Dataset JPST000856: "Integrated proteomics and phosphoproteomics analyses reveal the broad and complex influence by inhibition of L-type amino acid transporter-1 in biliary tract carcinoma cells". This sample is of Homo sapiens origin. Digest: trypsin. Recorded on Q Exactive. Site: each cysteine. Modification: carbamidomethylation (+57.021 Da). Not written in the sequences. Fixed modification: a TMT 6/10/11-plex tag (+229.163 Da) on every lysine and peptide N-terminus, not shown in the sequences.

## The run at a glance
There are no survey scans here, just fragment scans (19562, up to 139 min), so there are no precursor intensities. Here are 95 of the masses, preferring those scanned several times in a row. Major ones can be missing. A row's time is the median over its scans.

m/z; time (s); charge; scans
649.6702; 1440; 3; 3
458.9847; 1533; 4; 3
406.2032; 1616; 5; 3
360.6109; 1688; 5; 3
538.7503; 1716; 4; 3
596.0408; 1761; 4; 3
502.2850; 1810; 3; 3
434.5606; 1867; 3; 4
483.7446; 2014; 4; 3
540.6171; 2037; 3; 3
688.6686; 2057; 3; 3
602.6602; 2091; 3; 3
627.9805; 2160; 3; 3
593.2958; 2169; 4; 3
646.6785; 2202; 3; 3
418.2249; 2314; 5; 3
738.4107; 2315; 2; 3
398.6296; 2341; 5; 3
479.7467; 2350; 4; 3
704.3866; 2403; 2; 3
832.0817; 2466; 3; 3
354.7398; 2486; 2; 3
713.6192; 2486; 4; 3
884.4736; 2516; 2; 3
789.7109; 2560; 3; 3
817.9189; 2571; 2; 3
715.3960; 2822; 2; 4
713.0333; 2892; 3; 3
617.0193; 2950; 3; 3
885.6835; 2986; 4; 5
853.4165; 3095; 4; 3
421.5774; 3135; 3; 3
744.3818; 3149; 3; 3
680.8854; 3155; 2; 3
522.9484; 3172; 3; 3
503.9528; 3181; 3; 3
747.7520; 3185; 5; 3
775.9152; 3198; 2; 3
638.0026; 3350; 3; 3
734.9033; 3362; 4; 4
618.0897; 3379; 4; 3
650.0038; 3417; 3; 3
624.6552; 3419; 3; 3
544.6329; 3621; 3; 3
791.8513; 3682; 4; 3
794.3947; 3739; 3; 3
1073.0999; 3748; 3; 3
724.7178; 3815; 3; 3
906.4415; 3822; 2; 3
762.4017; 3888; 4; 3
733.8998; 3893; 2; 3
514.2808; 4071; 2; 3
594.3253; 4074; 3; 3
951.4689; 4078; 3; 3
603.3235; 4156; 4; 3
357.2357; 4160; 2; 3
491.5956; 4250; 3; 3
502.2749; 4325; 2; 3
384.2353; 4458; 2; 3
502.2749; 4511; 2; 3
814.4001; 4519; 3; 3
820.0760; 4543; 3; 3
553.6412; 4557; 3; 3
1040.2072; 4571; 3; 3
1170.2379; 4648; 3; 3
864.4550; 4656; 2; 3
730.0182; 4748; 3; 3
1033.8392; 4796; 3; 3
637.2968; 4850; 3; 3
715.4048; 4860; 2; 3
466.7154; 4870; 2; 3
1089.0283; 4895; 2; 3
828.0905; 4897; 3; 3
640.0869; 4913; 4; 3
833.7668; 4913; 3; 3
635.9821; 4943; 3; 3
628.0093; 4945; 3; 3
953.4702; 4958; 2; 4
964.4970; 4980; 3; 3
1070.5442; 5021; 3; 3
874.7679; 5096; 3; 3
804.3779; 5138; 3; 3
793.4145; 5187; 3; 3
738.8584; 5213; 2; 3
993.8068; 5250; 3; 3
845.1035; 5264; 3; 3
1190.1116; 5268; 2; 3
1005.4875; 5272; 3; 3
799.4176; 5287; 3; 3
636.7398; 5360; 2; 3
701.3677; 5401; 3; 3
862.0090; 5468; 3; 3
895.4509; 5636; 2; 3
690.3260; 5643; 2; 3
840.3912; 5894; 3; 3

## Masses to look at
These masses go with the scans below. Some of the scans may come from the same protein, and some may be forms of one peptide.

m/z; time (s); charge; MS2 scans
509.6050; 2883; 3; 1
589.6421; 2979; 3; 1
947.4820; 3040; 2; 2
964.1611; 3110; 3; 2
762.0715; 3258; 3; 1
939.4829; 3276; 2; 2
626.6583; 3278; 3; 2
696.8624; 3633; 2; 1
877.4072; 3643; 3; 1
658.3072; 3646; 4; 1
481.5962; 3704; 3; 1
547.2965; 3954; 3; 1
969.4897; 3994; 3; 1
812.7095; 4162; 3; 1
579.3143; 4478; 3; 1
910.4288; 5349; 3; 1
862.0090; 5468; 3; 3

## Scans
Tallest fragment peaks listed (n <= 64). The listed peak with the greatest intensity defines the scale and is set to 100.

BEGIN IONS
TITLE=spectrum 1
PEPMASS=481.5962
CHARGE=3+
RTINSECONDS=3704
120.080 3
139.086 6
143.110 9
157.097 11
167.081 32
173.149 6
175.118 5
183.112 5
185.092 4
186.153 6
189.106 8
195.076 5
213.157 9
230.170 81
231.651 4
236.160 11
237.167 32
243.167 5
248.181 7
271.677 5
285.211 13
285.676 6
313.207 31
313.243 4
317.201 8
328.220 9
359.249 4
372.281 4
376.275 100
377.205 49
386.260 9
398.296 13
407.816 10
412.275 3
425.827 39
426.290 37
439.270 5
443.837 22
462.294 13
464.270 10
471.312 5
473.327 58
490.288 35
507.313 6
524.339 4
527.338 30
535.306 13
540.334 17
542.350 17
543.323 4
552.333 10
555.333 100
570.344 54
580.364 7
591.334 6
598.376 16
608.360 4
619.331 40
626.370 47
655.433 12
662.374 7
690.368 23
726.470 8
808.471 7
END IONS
Ions assigned:
376.275: y1 +K
473.327: y2 +P
237.167: y2^2+
377.205: b1 +M(ox)
690.368: b4 +ALE
359.249: y1-17
655.433: y4-98
328.220: y4-98^2+
626.370: b4-64
662.374: a4
230.170: intact tag
Proposed sequence: M(ox)ALET(ph)VPK, probability 0.95
Source protein: Transcription elongation factor SPT4 (SUPT4H1, P63272)

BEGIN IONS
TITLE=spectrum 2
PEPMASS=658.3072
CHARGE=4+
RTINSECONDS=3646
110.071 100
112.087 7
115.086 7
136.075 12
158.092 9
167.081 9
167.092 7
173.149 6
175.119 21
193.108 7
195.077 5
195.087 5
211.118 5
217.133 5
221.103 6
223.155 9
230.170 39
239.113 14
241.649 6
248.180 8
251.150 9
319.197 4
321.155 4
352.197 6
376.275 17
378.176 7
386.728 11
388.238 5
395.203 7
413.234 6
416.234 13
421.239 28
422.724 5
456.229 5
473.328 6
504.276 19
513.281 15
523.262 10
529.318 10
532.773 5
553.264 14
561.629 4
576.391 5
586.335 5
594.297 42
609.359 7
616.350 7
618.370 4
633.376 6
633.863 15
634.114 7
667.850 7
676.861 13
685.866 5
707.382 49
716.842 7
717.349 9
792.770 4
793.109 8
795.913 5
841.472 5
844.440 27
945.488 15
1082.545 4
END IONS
Ions assigned:
175.119: y1 +R
395.203: y3 +GY
523.262: y4 +Q
594.297: y5 +A
707.382: y6 +L
844.440: y7 +H
422.724: y7^2+
945.488: y8 +T
1082.545: y9 +H
416.234: b2 +GE
529.318: b3 +L
616.350: b4 +S
386.728: b5^2+ +R
158.092: y1-17
321.155: y2-17
378.176: y3-17
532.773: y9-18^2+
841.472: b6-98
421.239: b6-98^2+
553.264: b8-98^2+
388.238: a2
211.118: internal-TH-28
221.103: internal-TH-18
223.155: internal-HL-28
239.113: internal-TH
251.150: internal-HL
352.197: internal-THL
110.071: Imm-H
112.087: Imm-R-17
136.075: Imm-Y
230.170: intact tag
Proposed sequence: GELSRS(ph)PS(ph)PFTHTHLAQGYR, probability 0.75; else GELSRS(ph)PSPFT(ph)HTHLAQGYR, probability 0.20
These differ only in where the modification sits.
Source protein: Breast cancer type 1 susceptibility protein (BRCA1, P38398)

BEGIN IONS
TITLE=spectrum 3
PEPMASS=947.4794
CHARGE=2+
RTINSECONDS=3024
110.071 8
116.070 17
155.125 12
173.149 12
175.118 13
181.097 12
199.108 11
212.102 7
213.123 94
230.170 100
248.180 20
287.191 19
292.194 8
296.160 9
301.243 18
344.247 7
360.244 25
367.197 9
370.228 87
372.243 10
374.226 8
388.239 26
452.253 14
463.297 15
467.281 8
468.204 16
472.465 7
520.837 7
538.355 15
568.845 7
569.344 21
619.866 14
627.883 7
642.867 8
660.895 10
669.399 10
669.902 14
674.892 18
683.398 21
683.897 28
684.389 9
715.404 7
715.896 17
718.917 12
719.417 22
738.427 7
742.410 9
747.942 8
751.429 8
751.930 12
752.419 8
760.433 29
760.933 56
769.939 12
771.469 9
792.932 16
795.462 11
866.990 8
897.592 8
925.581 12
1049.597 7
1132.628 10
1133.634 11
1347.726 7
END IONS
Ions assigned:
116.070: y1 +P
213.123: y2 +P
287.191: b1 +G
388.239: b2 +T
296.160: y3-98
367.197: y4-98
370.228: b2-18
467.281: b3-18
925.581: b5-64
360.244: a2
230.170: intact tag
Proposed sequence: GTPM(ox)KPNTQAT(ph)PP, probability 0.85; else GT(ph)PM(ox)KPNTQATPP, probability 0.10
These differ only in where the modification sits.
Source protein: Intercellular adhesion molecule 1 (ICAM1, P05362)

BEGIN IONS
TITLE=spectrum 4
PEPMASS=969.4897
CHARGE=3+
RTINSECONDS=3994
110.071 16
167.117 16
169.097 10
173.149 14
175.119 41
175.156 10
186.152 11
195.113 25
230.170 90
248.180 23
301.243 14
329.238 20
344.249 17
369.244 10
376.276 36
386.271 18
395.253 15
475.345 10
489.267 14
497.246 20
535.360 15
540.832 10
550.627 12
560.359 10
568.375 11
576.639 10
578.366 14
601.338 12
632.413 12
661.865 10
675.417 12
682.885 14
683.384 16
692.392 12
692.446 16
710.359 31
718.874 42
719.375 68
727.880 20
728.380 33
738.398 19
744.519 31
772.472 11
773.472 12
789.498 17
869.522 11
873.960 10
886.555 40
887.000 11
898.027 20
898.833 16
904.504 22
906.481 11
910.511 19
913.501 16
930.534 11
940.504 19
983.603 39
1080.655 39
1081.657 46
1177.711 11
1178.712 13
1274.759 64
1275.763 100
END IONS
Ions assigned:
175.119: y1 +R
692.446: y6
789.498: y7 +P
395.253: y7^2+
886.555: y8 +P
983.603: y9 +P
1080.655: y10 +P
540.832: y10^2+
1177.711: y11 +P
1274.759: y12 +P
386.271: b1 +R
578.366: y5-17
675.417: y6-17
772.472: y7-17
869.522: y8-17
568.375: b3-98
497.246: internal-PQRD
230.170: intact tag
1081.657: y10 isotope
1178.712: y11 isotope
1275.763: y12 isotope
Proposed sequence: RLS(ph)SSES(ph)PQRDPPPPPPPPPLLR, probability 0.20; else RLS(ph)SS(ph)ESPQRDPPPPPPPPPLLR, probability 0.20; else RLSS(ph)SES(ph)PQRDPPPPPPPPPLLR, probability 0.15; else RLSSS(ph)ES(ph)PQRDPPPPPPPPPLLR, probability 0.15
These differ only in where the modification sits.
Source protein: Testis-specific Y-encoded-like protein 2 (TSPYL2, Q9H2G4), if the peptide is right

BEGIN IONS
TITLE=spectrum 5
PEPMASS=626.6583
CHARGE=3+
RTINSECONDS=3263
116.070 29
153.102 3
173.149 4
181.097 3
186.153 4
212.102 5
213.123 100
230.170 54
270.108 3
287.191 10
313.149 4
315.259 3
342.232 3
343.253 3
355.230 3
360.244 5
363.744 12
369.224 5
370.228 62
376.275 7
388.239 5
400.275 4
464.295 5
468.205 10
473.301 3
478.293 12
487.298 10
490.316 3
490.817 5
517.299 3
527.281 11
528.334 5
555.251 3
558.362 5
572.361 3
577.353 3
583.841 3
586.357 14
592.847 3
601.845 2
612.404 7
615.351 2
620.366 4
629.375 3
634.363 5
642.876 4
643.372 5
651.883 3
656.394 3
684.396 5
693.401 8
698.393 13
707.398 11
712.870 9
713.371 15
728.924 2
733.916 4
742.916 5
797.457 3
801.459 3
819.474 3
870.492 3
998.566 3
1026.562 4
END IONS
Against scan 3, the neutral mass is about 15.99 Da lighter. Recurring here: that scan's b1, y1 and y2.
Ions assigned:
116.070: y1 +P
213.123: y2 +P
287.191: b1 +G
468.205: b2 +T(ph)
527.281: b5^2+ +PMK
370.228: b2-98
478.293: b5-98^2+
583.841: b7-98^2+
634.363: b8-98^2+
698.393: b9-98^2+
733.916: b10-98^2+
212.102: internal-PN
313.149: internal-PNT
586.357: internal-PMK
797.457: internal-PMKPN
230.170: intact tag
Proposed sequence: GT(ph)PMKPNTQATPP, probability 0.90; else GTPMKPNTQAT(ph)PP, probability 0.05
These differ only in where the modification sits.
Source protein: Intercellular adhesion molecule 1 (ICAM1, P05362)

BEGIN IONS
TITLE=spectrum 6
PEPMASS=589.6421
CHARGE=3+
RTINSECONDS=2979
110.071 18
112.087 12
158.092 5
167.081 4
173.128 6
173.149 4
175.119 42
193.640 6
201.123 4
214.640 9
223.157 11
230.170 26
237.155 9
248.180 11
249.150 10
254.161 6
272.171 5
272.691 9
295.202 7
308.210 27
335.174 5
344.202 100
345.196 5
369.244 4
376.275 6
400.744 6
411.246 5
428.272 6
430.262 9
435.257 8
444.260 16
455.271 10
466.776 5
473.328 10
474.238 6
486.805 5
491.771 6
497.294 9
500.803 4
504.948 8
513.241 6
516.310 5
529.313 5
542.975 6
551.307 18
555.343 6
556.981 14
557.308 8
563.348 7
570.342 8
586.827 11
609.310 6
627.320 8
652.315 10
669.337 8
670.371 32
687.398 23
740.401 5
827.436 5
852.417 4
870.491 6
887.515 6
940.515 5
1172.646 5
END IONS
Ions assigned:
175.119: y1 +R
428.272: y3 +PR
214.640: y3^2+
193.640: b1^2+ +R
237.155: b2^2+ +S
687.398: b4 +VD
344.202: b4^2+
400.744: b5^2+ +I
887.515: b6 +S
444.260: b6^2+
500.803: b7^2+ +L
529.313: b8^2+ +G
1172.646: b9 +D
586.827: b9^2+
158.092: y1-17
411.246: y3-17
497.294: y4-98
249.150: y4-98^2+
669.337: y6-98
335.174: y6-98^2+
491.771: y9-98^2+
555.343: b3-17
670.371: b4-17
870.491: b6-17
435.257: b6-18^2+
556.981: prec-98^3+
173.128: internal-IS-28
201.123: internal-IS
254.161: internal-PR
112.087: Imm-R-17
230.170: intact tag
Proposed sequence: RSVDISLGDS(ph)PRR, probability 0.99
Source protein: Pleckstrin homology domain-containing family A member 7 (PLEKHA7, Q6IQ23)

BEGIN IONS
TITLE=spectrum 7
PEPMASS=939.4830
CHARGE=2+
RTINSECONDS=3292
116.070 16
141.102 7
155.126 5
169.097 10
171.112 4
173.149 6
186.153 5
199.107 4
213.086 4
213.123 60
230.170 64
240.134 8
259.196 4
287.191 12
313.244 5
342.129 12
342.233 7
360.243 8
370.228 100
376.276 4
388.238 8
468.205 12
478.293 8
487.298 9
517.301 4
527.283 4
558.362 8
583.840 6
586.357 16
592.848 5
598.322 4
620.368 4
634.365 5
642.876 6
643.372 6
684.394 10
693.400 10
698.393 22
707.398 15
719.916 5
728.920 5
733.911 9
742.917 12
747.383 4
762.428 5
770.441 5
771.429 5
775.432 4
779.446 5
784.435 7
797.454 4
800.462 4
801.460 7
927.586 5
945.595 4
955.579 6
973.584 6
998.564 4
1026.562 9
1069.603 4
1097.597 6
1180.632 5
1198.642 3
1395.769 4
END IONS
The same neutral mass as scan 5, at another charge and at about the same time. The peaks in common include that scan's b1, b2, y1 and y2.
Ions assigned:
116.070: y1 +P
213.123: y2 +P
287.191: b1 +G
468.205: b2 +T(ph)
747.383: b9^2+
370.228: b2-98
598.322: b4-98
955.579: b5-98
583.840: b7-98^2+
634.365: b8-98^2+
1395.769: b9-98
698.393: b9-98^2+
733.911: b10-98^2+
784.435: b11-98^2+
259.196: a1
171.112: internal-TP-28
199.107: internal-TP
586.357: internal-PMK
797.454: internal-PMKPN
230.170: intact tag
Proposed sequence: GT(ph)PMKPNTQATPP, probability 0.98
Source protein: Intercellular adhesion molecule 1 (ICAM1, P05362)

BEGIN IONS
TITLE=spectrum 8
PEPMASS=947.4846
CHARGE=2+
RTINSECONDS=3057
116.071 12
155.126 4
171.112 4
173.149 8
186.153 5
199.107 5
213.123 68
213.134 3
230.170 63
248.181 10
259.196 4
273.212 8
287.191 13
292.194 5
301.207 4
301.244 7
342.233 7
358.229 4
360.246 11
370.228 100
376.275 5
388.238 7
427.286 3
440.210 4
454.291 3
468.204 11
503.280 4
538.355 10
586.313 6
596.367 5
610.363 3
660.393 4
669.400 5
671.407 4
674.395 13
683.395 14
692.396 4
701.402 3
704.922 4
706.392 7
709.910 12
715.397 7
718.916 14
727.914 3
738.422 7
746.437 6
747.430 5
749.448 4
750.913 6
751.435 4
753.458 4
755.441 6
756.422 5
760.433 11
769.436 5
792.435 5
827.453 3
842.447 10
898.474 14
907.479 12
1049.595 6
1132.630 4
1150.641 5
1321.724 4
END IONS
Same precursor as scan 3. Recurring here: scan 3's b1, b2, y1 and y2.
Ions assigned:
116.071: y1 +P
213.123: y2 +P
287.191: b1 +G
388.238: b2 +T
715.397: b9^2+
750.913: b10^2+ +A
370.228: b2-18
706.392: b9-18^2+
792.435: b11-98^2+
259.196: a1
360.246: a2
230.170: intact tag
Proposed sequence: GTPM(ox)KPNTQAT(ph)PP, probability 0.85; else GT(ph)PM(ox)KPNTQATPP, probability 0.10
These differ only in where the modification sits.
Source protein: Intercellular adhesion molecule 1 (ICAM1, P05362)

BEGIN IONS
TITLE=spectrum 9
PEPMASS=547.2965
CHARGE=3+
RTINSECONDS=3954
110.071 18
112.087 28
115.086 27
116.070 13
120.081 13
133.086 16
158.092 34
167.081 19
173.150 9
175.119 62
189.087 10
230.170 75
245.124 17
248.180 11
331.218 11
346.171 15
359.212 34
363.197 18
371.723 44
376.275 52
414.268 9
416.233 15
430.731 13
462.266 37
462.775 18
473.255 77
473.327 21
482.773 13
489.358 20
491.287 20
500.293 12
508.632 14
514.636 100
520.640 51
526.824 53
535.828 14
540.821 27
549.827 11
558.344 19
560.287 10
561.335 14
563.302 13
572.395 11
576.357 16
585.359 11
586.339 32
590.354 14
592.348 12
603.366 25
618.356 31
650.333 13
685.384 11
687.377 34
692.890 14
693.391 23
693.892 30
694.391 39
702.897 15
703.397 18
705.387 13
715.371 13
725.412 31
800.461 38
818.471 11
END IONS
Ions assigned:
175.119: y1 +R
363.197: y3 +TS
462.266: y4 +V
561.335: y5 +V
618.356: y6 +G
359.212: b1 +E
473.255: b2 +N
586.339: b3 +L
371.723: b4^2+ +R
158.092: y1-17
245.124: y2-17
346.171: y3-17
687.377: y7-98
800.461: y8-98
592.348: y11-98^2+
725.412: b4-17
462.775: b6-98^2+
491.287: b7-98^2+
540.821: b8-98^2+
590.354: b9-98^2+
331.218: a1
558.344: a3
514.636: prec-98^3+
189.087: internal-TS
112.087: Imm-R-17
230.170: intact tag
Proposed sequence: ENLRLS(ph)GVVTSR, probability 0.99
Source protein: Ladinin-1 (LAD1, O00515)

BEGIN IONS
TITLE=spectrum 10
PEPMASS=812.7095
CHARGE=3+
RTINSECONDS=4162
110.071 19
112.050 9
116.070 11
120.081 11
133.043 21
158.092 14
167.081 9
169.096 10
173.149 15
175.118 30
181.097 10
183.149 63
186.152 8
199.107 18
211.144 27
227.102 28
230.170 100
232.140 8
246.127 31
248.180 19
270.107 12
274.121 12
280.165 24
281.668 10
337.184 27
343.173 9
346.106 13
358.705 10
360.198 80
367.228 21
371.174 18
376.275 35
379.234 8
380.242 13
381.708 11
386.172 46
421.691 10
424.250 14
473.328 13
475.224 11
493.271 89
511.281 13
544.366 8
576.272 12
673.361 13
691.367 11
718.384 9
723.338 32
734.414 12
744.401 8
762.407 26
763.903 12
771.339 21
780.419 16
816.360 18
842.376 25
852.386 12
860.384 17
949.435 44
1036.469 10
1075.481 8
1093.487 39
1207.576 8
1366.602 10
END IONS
Ions assigned:
175.118: y1 +R
232.140: y2 +G
360.198: y3 +Q
475.224: y4 +D
576.272: y5 +T
723.338: y6 +F
852.386: y7 +E
949.435: y8 +P
1036.469: y9 +S
1093.487: y10 +G
1366.602: y12 +CL
367.228: b1 +H
424.250: b2 +G
860.384: b6
158.092: y1-17
343.173: y3-17
1075.481: y10-18
493.271: b3-98
691.367: b5-98
771.339: b5-18
386.172: b5-18^2+
762.407: b6-98
842.376: b6-18
381.708: b6-98^2+
421.691: b6-18^2+
169.096: internal-AP
181.097: internal-PT-18
183.149: internal-PI-28
199.107: internal-PT
211.144: internal-PI
227.102: internal-PE
246.127: internal-IC-28
274.121: internal-IC
371.174: internal-PIC
110.071: Imm-H
120.081: Imm-F
133.043: Imm-C(cam)
230.170: intact tag
Proposed sequence: HGS(ph)PTAPICLGSPEFTDQGR, probability 0.80; else HGSPT(ph)APICLGSPEFTDQGR, probability 0.15
These differ only in where the modification sits.
Source protein: Pleckstrin homology domain-containing family A member 7 (PLEKHA7, Q6IQ23)

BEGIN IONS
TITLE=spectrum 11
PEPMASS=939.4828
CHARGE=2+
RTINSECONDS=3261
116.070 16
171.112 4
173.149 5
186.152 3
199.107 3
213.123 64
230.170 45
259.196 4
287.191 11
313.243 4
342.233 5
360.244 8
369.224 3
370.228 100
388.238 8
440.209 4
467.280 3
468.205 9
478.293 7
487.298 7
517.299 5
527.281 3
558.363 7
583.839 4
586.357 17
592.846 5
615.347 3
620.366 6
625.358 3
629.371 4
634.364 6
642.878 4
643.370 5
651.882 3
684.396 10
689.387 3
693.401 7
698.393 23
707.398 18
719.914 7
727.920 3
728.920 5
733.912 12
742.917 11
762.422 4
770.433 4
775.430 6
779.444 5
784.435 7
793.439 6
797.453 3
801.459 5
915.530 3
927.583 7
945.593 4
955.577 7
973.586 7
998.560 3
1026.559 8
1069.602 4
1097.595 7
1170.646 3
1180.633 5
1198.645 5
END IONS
Same precursor as scan 7. Recurring here: scan 7's b1, b2, y1 and y2.
Ions assigned:
116.070: y1 +P
213.123: y2 +P
287.191: b1 +G
468.205: b2 +T(ph)
370.228: b2-98
467.280: b3-98
955.577: b5-98
583.839: b7-98^2+
634.364: b8-98^2+
698.393: b9-98^2+
733.912: b10-98^2+
784.435: b11-98^2+
259.196: a1
440.209: a2
171.112: internal-TP-28
199.107: internal-TP
586.357: internal-PMK
797.453: internal-PMKPN
230.170: intact tag
Proposed sequence: GT(ph)PMKPNTQATPP, probability 0.65; else GTPMKPNTQAT(ph)PP, probability 0.30
These differ only in where the modification sits.
Source protein: Intercellular adhesion molecule 1 (ICAM1, P05362)

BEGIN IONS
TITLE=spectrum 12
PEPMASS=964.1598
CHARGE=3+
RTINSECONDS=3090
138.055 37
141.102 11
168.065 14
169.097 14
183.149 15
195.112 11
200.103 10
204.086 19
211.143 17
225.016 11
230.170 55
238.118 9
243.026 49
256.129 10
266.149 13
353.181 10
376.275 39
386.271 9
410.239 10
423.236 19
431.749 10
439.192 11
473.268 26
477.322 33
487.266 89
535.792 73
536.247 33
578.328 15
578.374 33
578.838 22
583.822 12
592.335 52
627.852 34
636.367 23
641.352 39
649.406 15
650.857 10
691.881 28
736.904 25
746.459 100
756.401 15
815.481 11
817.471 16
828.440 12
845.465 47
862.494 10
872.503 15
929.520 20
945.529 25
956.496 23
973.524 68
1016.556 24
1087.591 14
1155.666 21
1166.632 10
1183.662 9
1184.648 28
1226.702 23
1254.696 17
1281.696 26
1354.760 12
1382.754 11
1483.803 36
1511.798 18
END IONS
Ions assigned:
376.275: y1 +K
477.322: y2 +T
578.374: y3 +T
649.406: y4 +A
746.459: y5 +P
386.271: b1 +R
845.465: b6
423.236: b6^2+
973.524: b7 +Q
487.266: b7^2+
535.792: b8^2+ +P
1183.662: b9 +L
592.335: b9^2+
1254.696: b10 +A
627.852: b10^2+
1382.754: b11 +Q
691.881: b11^2+
1511.798: b12 +E
756.401: b12^2+
815.481: y6-98
872.503: y7-98
929.520: y8-98
1016.556: y9-98
1087.591: y10-98
1184.648: y11-98
1281.696: y12-98
641.352: y12-98^2+
828.440: b6-17
956.496: b7-17
1166.632: b9-17
583.822: b9-17^2+
817.471: a6
945.529: a7
1155.666: a9
1226.702: a10
1354.760: a11
1483.803: a12
141.102: internal-PA-28
169.097: internal-PA
183.149: internal-PL-28
195.112: internal-PP
200.103: internal-AQ
211.143: internal-PL
238.118: internal-PAS-18
256.129: internal-PAS
266.149: internal-PPA
353.181: internal-PPAS
410.239: internal-QPLA
230.170: intact tag
Proposed sequence: RATASEQPLAQEPPASGGS(ph)PATTK, probability 0.99
Source protein: Ladinin-1 (LAD1, O00515)

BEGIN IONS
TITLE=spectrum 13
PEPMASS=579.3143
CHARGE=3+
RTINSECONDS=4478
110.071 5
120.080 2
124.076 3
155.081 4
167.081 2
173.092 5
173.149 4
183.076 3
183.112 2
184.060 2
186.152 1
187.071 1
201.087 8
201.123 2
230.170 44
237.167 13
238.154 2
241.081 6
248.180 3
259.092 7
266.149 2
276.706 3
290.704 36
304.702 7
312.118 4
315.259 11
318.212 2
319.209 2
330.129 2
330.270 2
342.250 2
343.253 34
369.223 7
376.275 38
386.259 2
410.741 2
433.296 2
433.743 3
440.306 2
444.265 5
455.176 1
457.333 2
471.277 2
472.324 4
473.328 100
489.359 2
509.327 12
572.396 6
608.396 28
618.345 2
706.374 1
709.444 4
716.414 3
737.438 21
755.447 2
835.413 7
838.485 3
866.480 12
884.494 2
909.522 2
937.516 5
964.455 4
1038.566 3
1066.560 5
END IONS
Ions assigned:
376.275: y1 +K
473.328: y2 +P
237.167: y2^2+
572.396: y3 +V
343.253: b1 +L
440.306: b2 +P
706.374: b4 +S(ph)V
835.413: b5 +E
964.455: b6 +E
755.447: y5-17
884.494: y6-17
509.327: b3-98
608.396: b4-98
737.438: b5-98
866.480: b6-98
937.516: b7-98
1066.560: b8-98
315.259: a1
173.092: internal-EA-28
183.076: internal-EA-18
201.087: internal-EA
241.081: internal-EE-18
259.092: internal-EE
312.118: internal-EEA-18
330.129: internal-EEA
230.170: intact tag
Proposed sequence: LPS(ph)VEEAEVPK, probability 0.99
Source protein: Ladinin-1 (LAD1, O00515)

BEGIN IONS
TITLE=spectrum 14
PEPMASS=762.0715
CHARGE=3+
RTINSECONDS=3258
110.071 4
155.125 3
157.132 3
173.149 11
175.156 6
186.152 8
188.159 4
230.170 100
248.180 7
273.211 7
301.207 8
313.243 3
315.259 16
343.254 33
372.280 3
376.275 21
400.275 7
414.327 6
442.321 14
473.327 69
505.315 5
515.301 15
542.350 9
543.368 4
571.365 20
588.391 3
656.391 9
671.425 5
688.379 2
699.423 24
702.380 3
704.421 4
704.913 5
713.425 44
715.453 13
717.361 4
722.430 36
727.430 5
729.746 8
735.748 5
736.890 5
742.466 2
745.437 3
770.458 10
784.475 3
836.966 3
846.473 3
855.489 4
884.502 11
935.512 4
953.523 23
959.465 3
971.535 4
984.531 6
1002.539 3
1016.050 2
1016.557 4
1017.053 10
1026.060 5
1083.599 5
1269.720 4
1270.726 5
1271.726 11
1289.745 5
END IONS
Ions assigned:
376.275: y1 +K
505.315: y2 +E
715.453: y4 +PL
301.207: b1 +A
400.275: b2 +V
515.301: b3 +D
784.475: y5-98
571.365: y6-98^2+
273.211: a1
372.280: a2
230.170: intact tag
Proposed sequence: AVDSNNQSKS(ph)PLEK, probability 0.85
Source protein: Isoform 3 of Ligand-dependent corepressor (LCOR, Q96JN0-3)

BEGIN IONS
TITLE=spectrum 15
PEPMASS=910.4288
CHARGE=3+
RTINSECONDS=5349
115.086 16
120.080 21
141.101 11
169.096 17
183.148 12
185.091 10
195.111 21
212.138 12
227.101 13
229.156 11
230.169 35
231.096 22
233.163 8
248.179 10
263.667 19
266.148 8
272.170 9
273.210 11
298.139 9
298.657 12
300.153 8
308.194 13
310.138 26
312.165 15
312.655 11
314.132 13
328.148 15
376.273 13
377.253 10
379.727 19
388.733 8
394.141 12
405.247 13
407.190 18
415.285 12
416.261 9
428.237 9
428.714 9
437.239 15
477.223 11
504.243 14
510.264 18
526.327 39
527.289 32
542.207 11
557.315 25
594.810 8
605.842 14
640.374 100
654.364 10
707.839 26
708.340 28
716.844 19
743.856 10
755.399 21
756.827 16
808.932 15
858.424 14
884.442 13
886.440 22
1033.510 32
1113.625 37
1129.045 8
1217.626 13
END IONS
Ions assigned:
272.170: y2 +PR
527.289: y5 +PTG
640.374: y6 +L
755.399: y7 +D
886.440: y8 +M
1033.510: y9 +F
1217.626: y11 +AL
229.156: b2^2+ +AR
312.655: b3^2+ +S(ph)
756.827: b11^2+
312.165: y3-17
510.264: y5-17
526.327: b3-98
263.667: b3-98^2+
437.239: b6-98^2+
477.223: b6-18^2+
707.839: b11-98^2+
273.210: a1
141.101: internal-PA-28
169.096: internal-PA
185.091: internal-SP
298.139: internal-PAE
300.153: internal-DAL
394.141: internal-FMD
542.207: internal-PAEED
120.080: Imm-F
230.169: intact tag
708.340: b11-98^2+ isotope
Proposed sequence: ARS(ph)PYSPAEEDALFMDLPTGPR, probability 0.85; else ARSPYS(ph)PAEEDALFMDLPTGPR, probability 0.05
These differ only in where the modification sits.
Source protein: Pleckstrin homology domain-containing family A member 7 (PLEKHA7, Q6IQ23)

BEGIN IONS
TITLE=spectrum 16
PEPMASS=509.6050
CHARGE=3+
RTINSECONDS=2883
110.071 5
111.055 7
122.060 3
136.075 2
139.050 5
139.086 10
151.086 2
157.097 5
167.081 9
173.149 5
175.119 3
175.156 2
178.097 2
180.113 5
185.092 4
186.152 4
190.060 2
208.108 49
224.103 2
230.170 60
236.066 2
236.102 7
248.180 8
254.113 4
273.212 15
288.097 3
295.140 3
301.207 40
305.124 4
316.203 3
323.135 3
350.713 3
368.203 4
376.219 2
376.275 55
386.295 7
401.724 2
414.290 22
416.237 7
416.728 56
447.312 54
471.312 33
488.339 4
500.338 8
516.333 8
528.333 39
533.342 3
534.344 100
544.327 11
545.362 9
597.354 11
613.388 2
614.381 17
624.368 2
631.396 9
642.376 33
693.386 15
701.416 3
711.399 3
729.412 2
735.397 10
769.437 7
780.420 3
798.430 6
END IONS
Ions assigned:
376.275: y1 +K
447.312: y2 +A
534.344: y3 +S
631.396: y4 +P
316.203: y4^2+
301.207: b1 +A
414.290: b2 +L
471.312: b3 +G
528.333: b4 +G
642.376: b5 +N
729.412: b6 +S
516.333: y3-18
613.388: y4-18
350.713: y5-98^2+
624.368: b5-18
711.399: b6-18
798.430: b7-98
273.212: a1
386.295: a2
500.338: a4
614.381: a5
701.416: a6
157.097: internal-PS-28
167.081: internal-PS-18
185.092: internal-PS
230.170: intact tag
Proposed sequence: ALGGNSS(ph)PSAK, probability 0.98
Source protein: Large ribosomal subunit protein P2 (RPLP2, P05387)

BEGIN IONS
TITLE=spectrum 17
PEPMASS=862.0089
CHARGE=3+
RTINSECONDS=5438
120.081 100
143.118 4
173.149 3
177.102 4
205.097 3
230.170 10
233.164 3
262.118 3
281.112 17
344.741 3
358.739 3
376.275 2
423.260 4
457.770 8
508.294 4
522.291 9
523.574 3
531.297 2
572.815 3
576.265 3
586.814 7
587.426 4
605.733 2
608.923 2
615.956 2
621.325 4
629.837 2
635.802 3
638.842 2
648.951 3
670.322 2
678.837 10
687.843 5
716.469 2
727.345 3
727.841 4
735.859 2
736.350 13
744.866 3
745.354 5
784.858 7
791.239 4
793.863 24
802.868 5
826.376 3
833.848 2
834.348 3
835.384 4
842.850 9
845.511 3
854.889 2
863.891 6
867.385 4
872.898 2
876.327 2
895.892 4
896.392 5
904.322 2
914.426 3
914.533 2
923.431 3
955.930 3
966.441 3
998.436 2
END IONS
Ions assigned:
281.112: y2 +FD
587.426: b1 +K
716.469: b2 +E
358.739: b2^2+
845.511: b3 +E
423.260: b3^2+
635.802: b6^2+ +S(ph)EE
914.533: b4-98
457.770: b4-98^2+
522.291: b5-98^2+
586.814: b6-98^2+
842.850: b10-98^2+
177.102: internal-GF-28
205.097: internal-GF
262.118: internal-GFG
120.081: Imm-F
230.170: intact tag
Proposed sequence: KEES(ph)EES(ph)DDDM(ox)GFGLFD, probability 0.99
Source protein: Large ribosomal subunit protein P2 (RPLP2, P05387) (or a close relative)

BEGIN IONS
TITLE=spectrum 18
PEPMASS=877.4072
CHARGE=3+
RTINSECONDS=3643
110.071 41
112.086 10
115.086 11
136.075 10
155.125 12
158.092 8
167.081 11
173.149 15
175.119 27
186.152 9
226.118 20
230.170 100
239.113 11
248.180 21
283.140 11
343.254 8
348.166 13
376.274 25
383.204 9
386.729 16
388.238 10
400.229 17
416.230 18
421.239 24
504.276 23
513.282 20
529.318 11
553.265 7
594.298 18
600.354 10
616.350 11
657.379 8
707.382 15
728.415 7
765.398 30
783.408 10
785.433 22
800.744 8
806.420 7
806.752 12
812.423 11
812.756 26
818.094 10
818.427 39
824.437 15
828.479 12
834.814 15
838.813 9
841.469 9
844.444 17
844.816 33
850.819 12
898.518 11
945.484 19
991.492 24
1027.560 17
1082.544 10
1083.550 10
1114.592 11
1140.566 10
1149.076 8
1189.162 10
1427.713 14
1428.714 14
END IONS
Ions assigned:
175.119: y1 +R
594.298: y5
707.382: y6 +L
844.444: y7 +H
945.484: y8 +T
1082.544: y9 +H
1427.713: y12 +PFT
416.230: b2 +GE
529.318: b3 +L
616.350: b4 +S
386.729: b5^2+ +R
158.092: y1-17
841.469: b6-98
421.239: b6-98^2+
553.265: b8-98^2+
388.238: a2
110.071: Imm-H
112.086: Imm-R-17
136.075: Imm-Y
230.170: intact tag
1083.550: y9 isotope
1428.714: y12 isotope
Proposed sequence: GELSRS(ph)PS(ph)PFTHTHLAQGYR, probability 0.98
Source protein: Breast cancer type 1 susceptibility protein (BRCA1, P38398)

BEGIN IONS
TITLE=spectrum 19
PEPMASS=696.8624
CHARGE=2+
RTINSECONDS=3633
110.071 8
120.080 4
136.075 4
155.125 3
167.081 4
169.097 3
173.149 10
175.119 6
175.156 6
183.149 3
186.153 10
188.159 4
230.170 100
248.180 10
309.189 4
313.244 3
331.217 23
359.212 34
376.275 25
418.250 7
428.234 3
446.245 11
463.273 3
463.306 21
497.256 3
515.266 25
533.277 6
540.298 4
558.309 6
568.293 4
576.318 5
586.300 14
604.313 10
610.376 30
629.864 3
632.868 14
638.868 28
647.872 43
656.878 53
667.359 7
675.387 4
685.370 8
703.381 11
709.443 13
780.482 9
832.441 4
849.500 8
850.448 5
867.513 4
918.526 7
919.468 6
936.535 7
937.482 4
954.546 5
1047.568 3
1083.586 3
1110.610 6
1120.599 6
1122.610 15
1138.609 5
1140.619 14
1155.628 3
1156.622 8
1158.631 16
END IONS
Ions assigned:
376.275: y1 +K
463.306: y2 +S
610.376: y3 +F
709.443: y4 +V
780.482: y5 +A
359.212: b1 +E
446.245: b2 +S
849.500: y6-98
936.535: y7-98
428.234: b2-18
515.266: b3-98
586.300: b4-98
685.370: b5-98
832.441: b6-98
919.468: b7-98
331.217: a1
418.250: a2
647.872: prec-98^2+
120.080: Imm-F
230.170: intact tag
Proposed sequence: ESS(ph)AVFSK, probability 0.95; else ES(ph)SAVFSK, probability 0.05
These differ only in where the modification sits.
Source protein: Breast cancer type 1 susceptibility protein (BRCA1, P38398)

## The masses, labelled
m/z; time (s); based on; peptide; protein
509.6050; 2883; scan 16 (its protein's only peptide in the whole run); ALGGNSS(ph)PSAK; RPLP2 (rests on one peptide)
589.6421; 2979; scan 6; RSVDISLGDS(ph)PRR; PLEKHA7
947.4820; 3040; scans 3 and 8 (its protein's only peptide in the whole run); GTPM(ox)KPNTQAT(ph)PP (site uncertain); ICAM1 (rests on one peptide)
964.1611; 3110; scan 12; RATASEQPLAQEPPASGGS(ph)PATTK; LAD1
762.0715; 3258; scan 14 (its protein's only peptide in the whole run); AVDSNNQSKS(ph)PLEK; LCOR (rests on one peptide)
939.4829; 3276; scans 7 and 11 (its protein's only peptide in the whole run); GT(ph)PMKPNTQATPP; ICAM1 (rests on one peptide)
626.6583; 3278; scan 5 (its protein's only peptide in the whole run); GT(ph)PMKPNTQATPP (site uncertain); ICAM1 (rests on one peptide)
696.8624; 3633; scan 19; ESS(ph)AVFSK (site uncertain); BRCA1
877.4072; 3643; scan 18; GELSRS(ph)PS(ph)PFTHTHLAQGYR; BRCA1
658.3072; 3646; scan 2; GELSRS(ph)PS(ph)PFTHTHLAQGYR (site uncertain); BRCA1
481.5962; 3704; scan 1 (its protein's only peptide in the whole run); M(ox)ALET(ph)VPK; SUPT4H1 (rests on one peptide)
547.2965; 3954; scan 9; ENLRLS(ph)GVVTSR; LAD1
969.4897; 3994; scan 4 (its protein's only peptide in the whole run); RLS(ph)SSES(ph)PQRDPPPPPPPPPLLR (only a guess); TSPYL2, if the peptide is right (rests on one peptide)
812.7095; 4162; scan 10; HGS(ph)PTAPICLGSPEFTDQGR (site uncertain); PLEKHA7
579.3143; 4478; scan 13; LPS(ph)VEEAEVPK; LAD1
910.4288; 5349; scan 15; ARS(ph)PYSPAEEDALFMDLPTGPR (site uncertain); PLEKHA7
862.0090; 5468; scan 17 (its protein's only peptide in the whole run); KEES(ph)EES(ph)DDDM(ox)GFGLFD; RPLP2 (or a close relative) (rests on one peptide)

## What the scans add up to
- Scans 2, 18 and 19: 2 peptides of Breast cancer type 1 susceptibility protein (BRCA1, P38398). These scans cover residues 1172-1179 and 1184-1203 of its 1863 residues.
- Scans 6, 10 and 15: 3 peptides of Pleckstrin homology domain-containing family A member 7 (PLEKHA7, Q6IQ23). These scans cover residues 361-382, 534-553 and 603-615 of its 1121 residues.
- Scans 9, 12 and 13: 3 peptides of Ladinin-1 (LAD1, O00515). These scans cover residues 62-72, 283-306 and 463-474 of its 517 residues.
- Scans 16 and 17: 2 peptides of Large ribosomal subunit protein P2 (RPLP2, P05387). These scans cover residues 11-21 and 99-115 of its 115 residues. 1 of the peptides could also come from a close relative.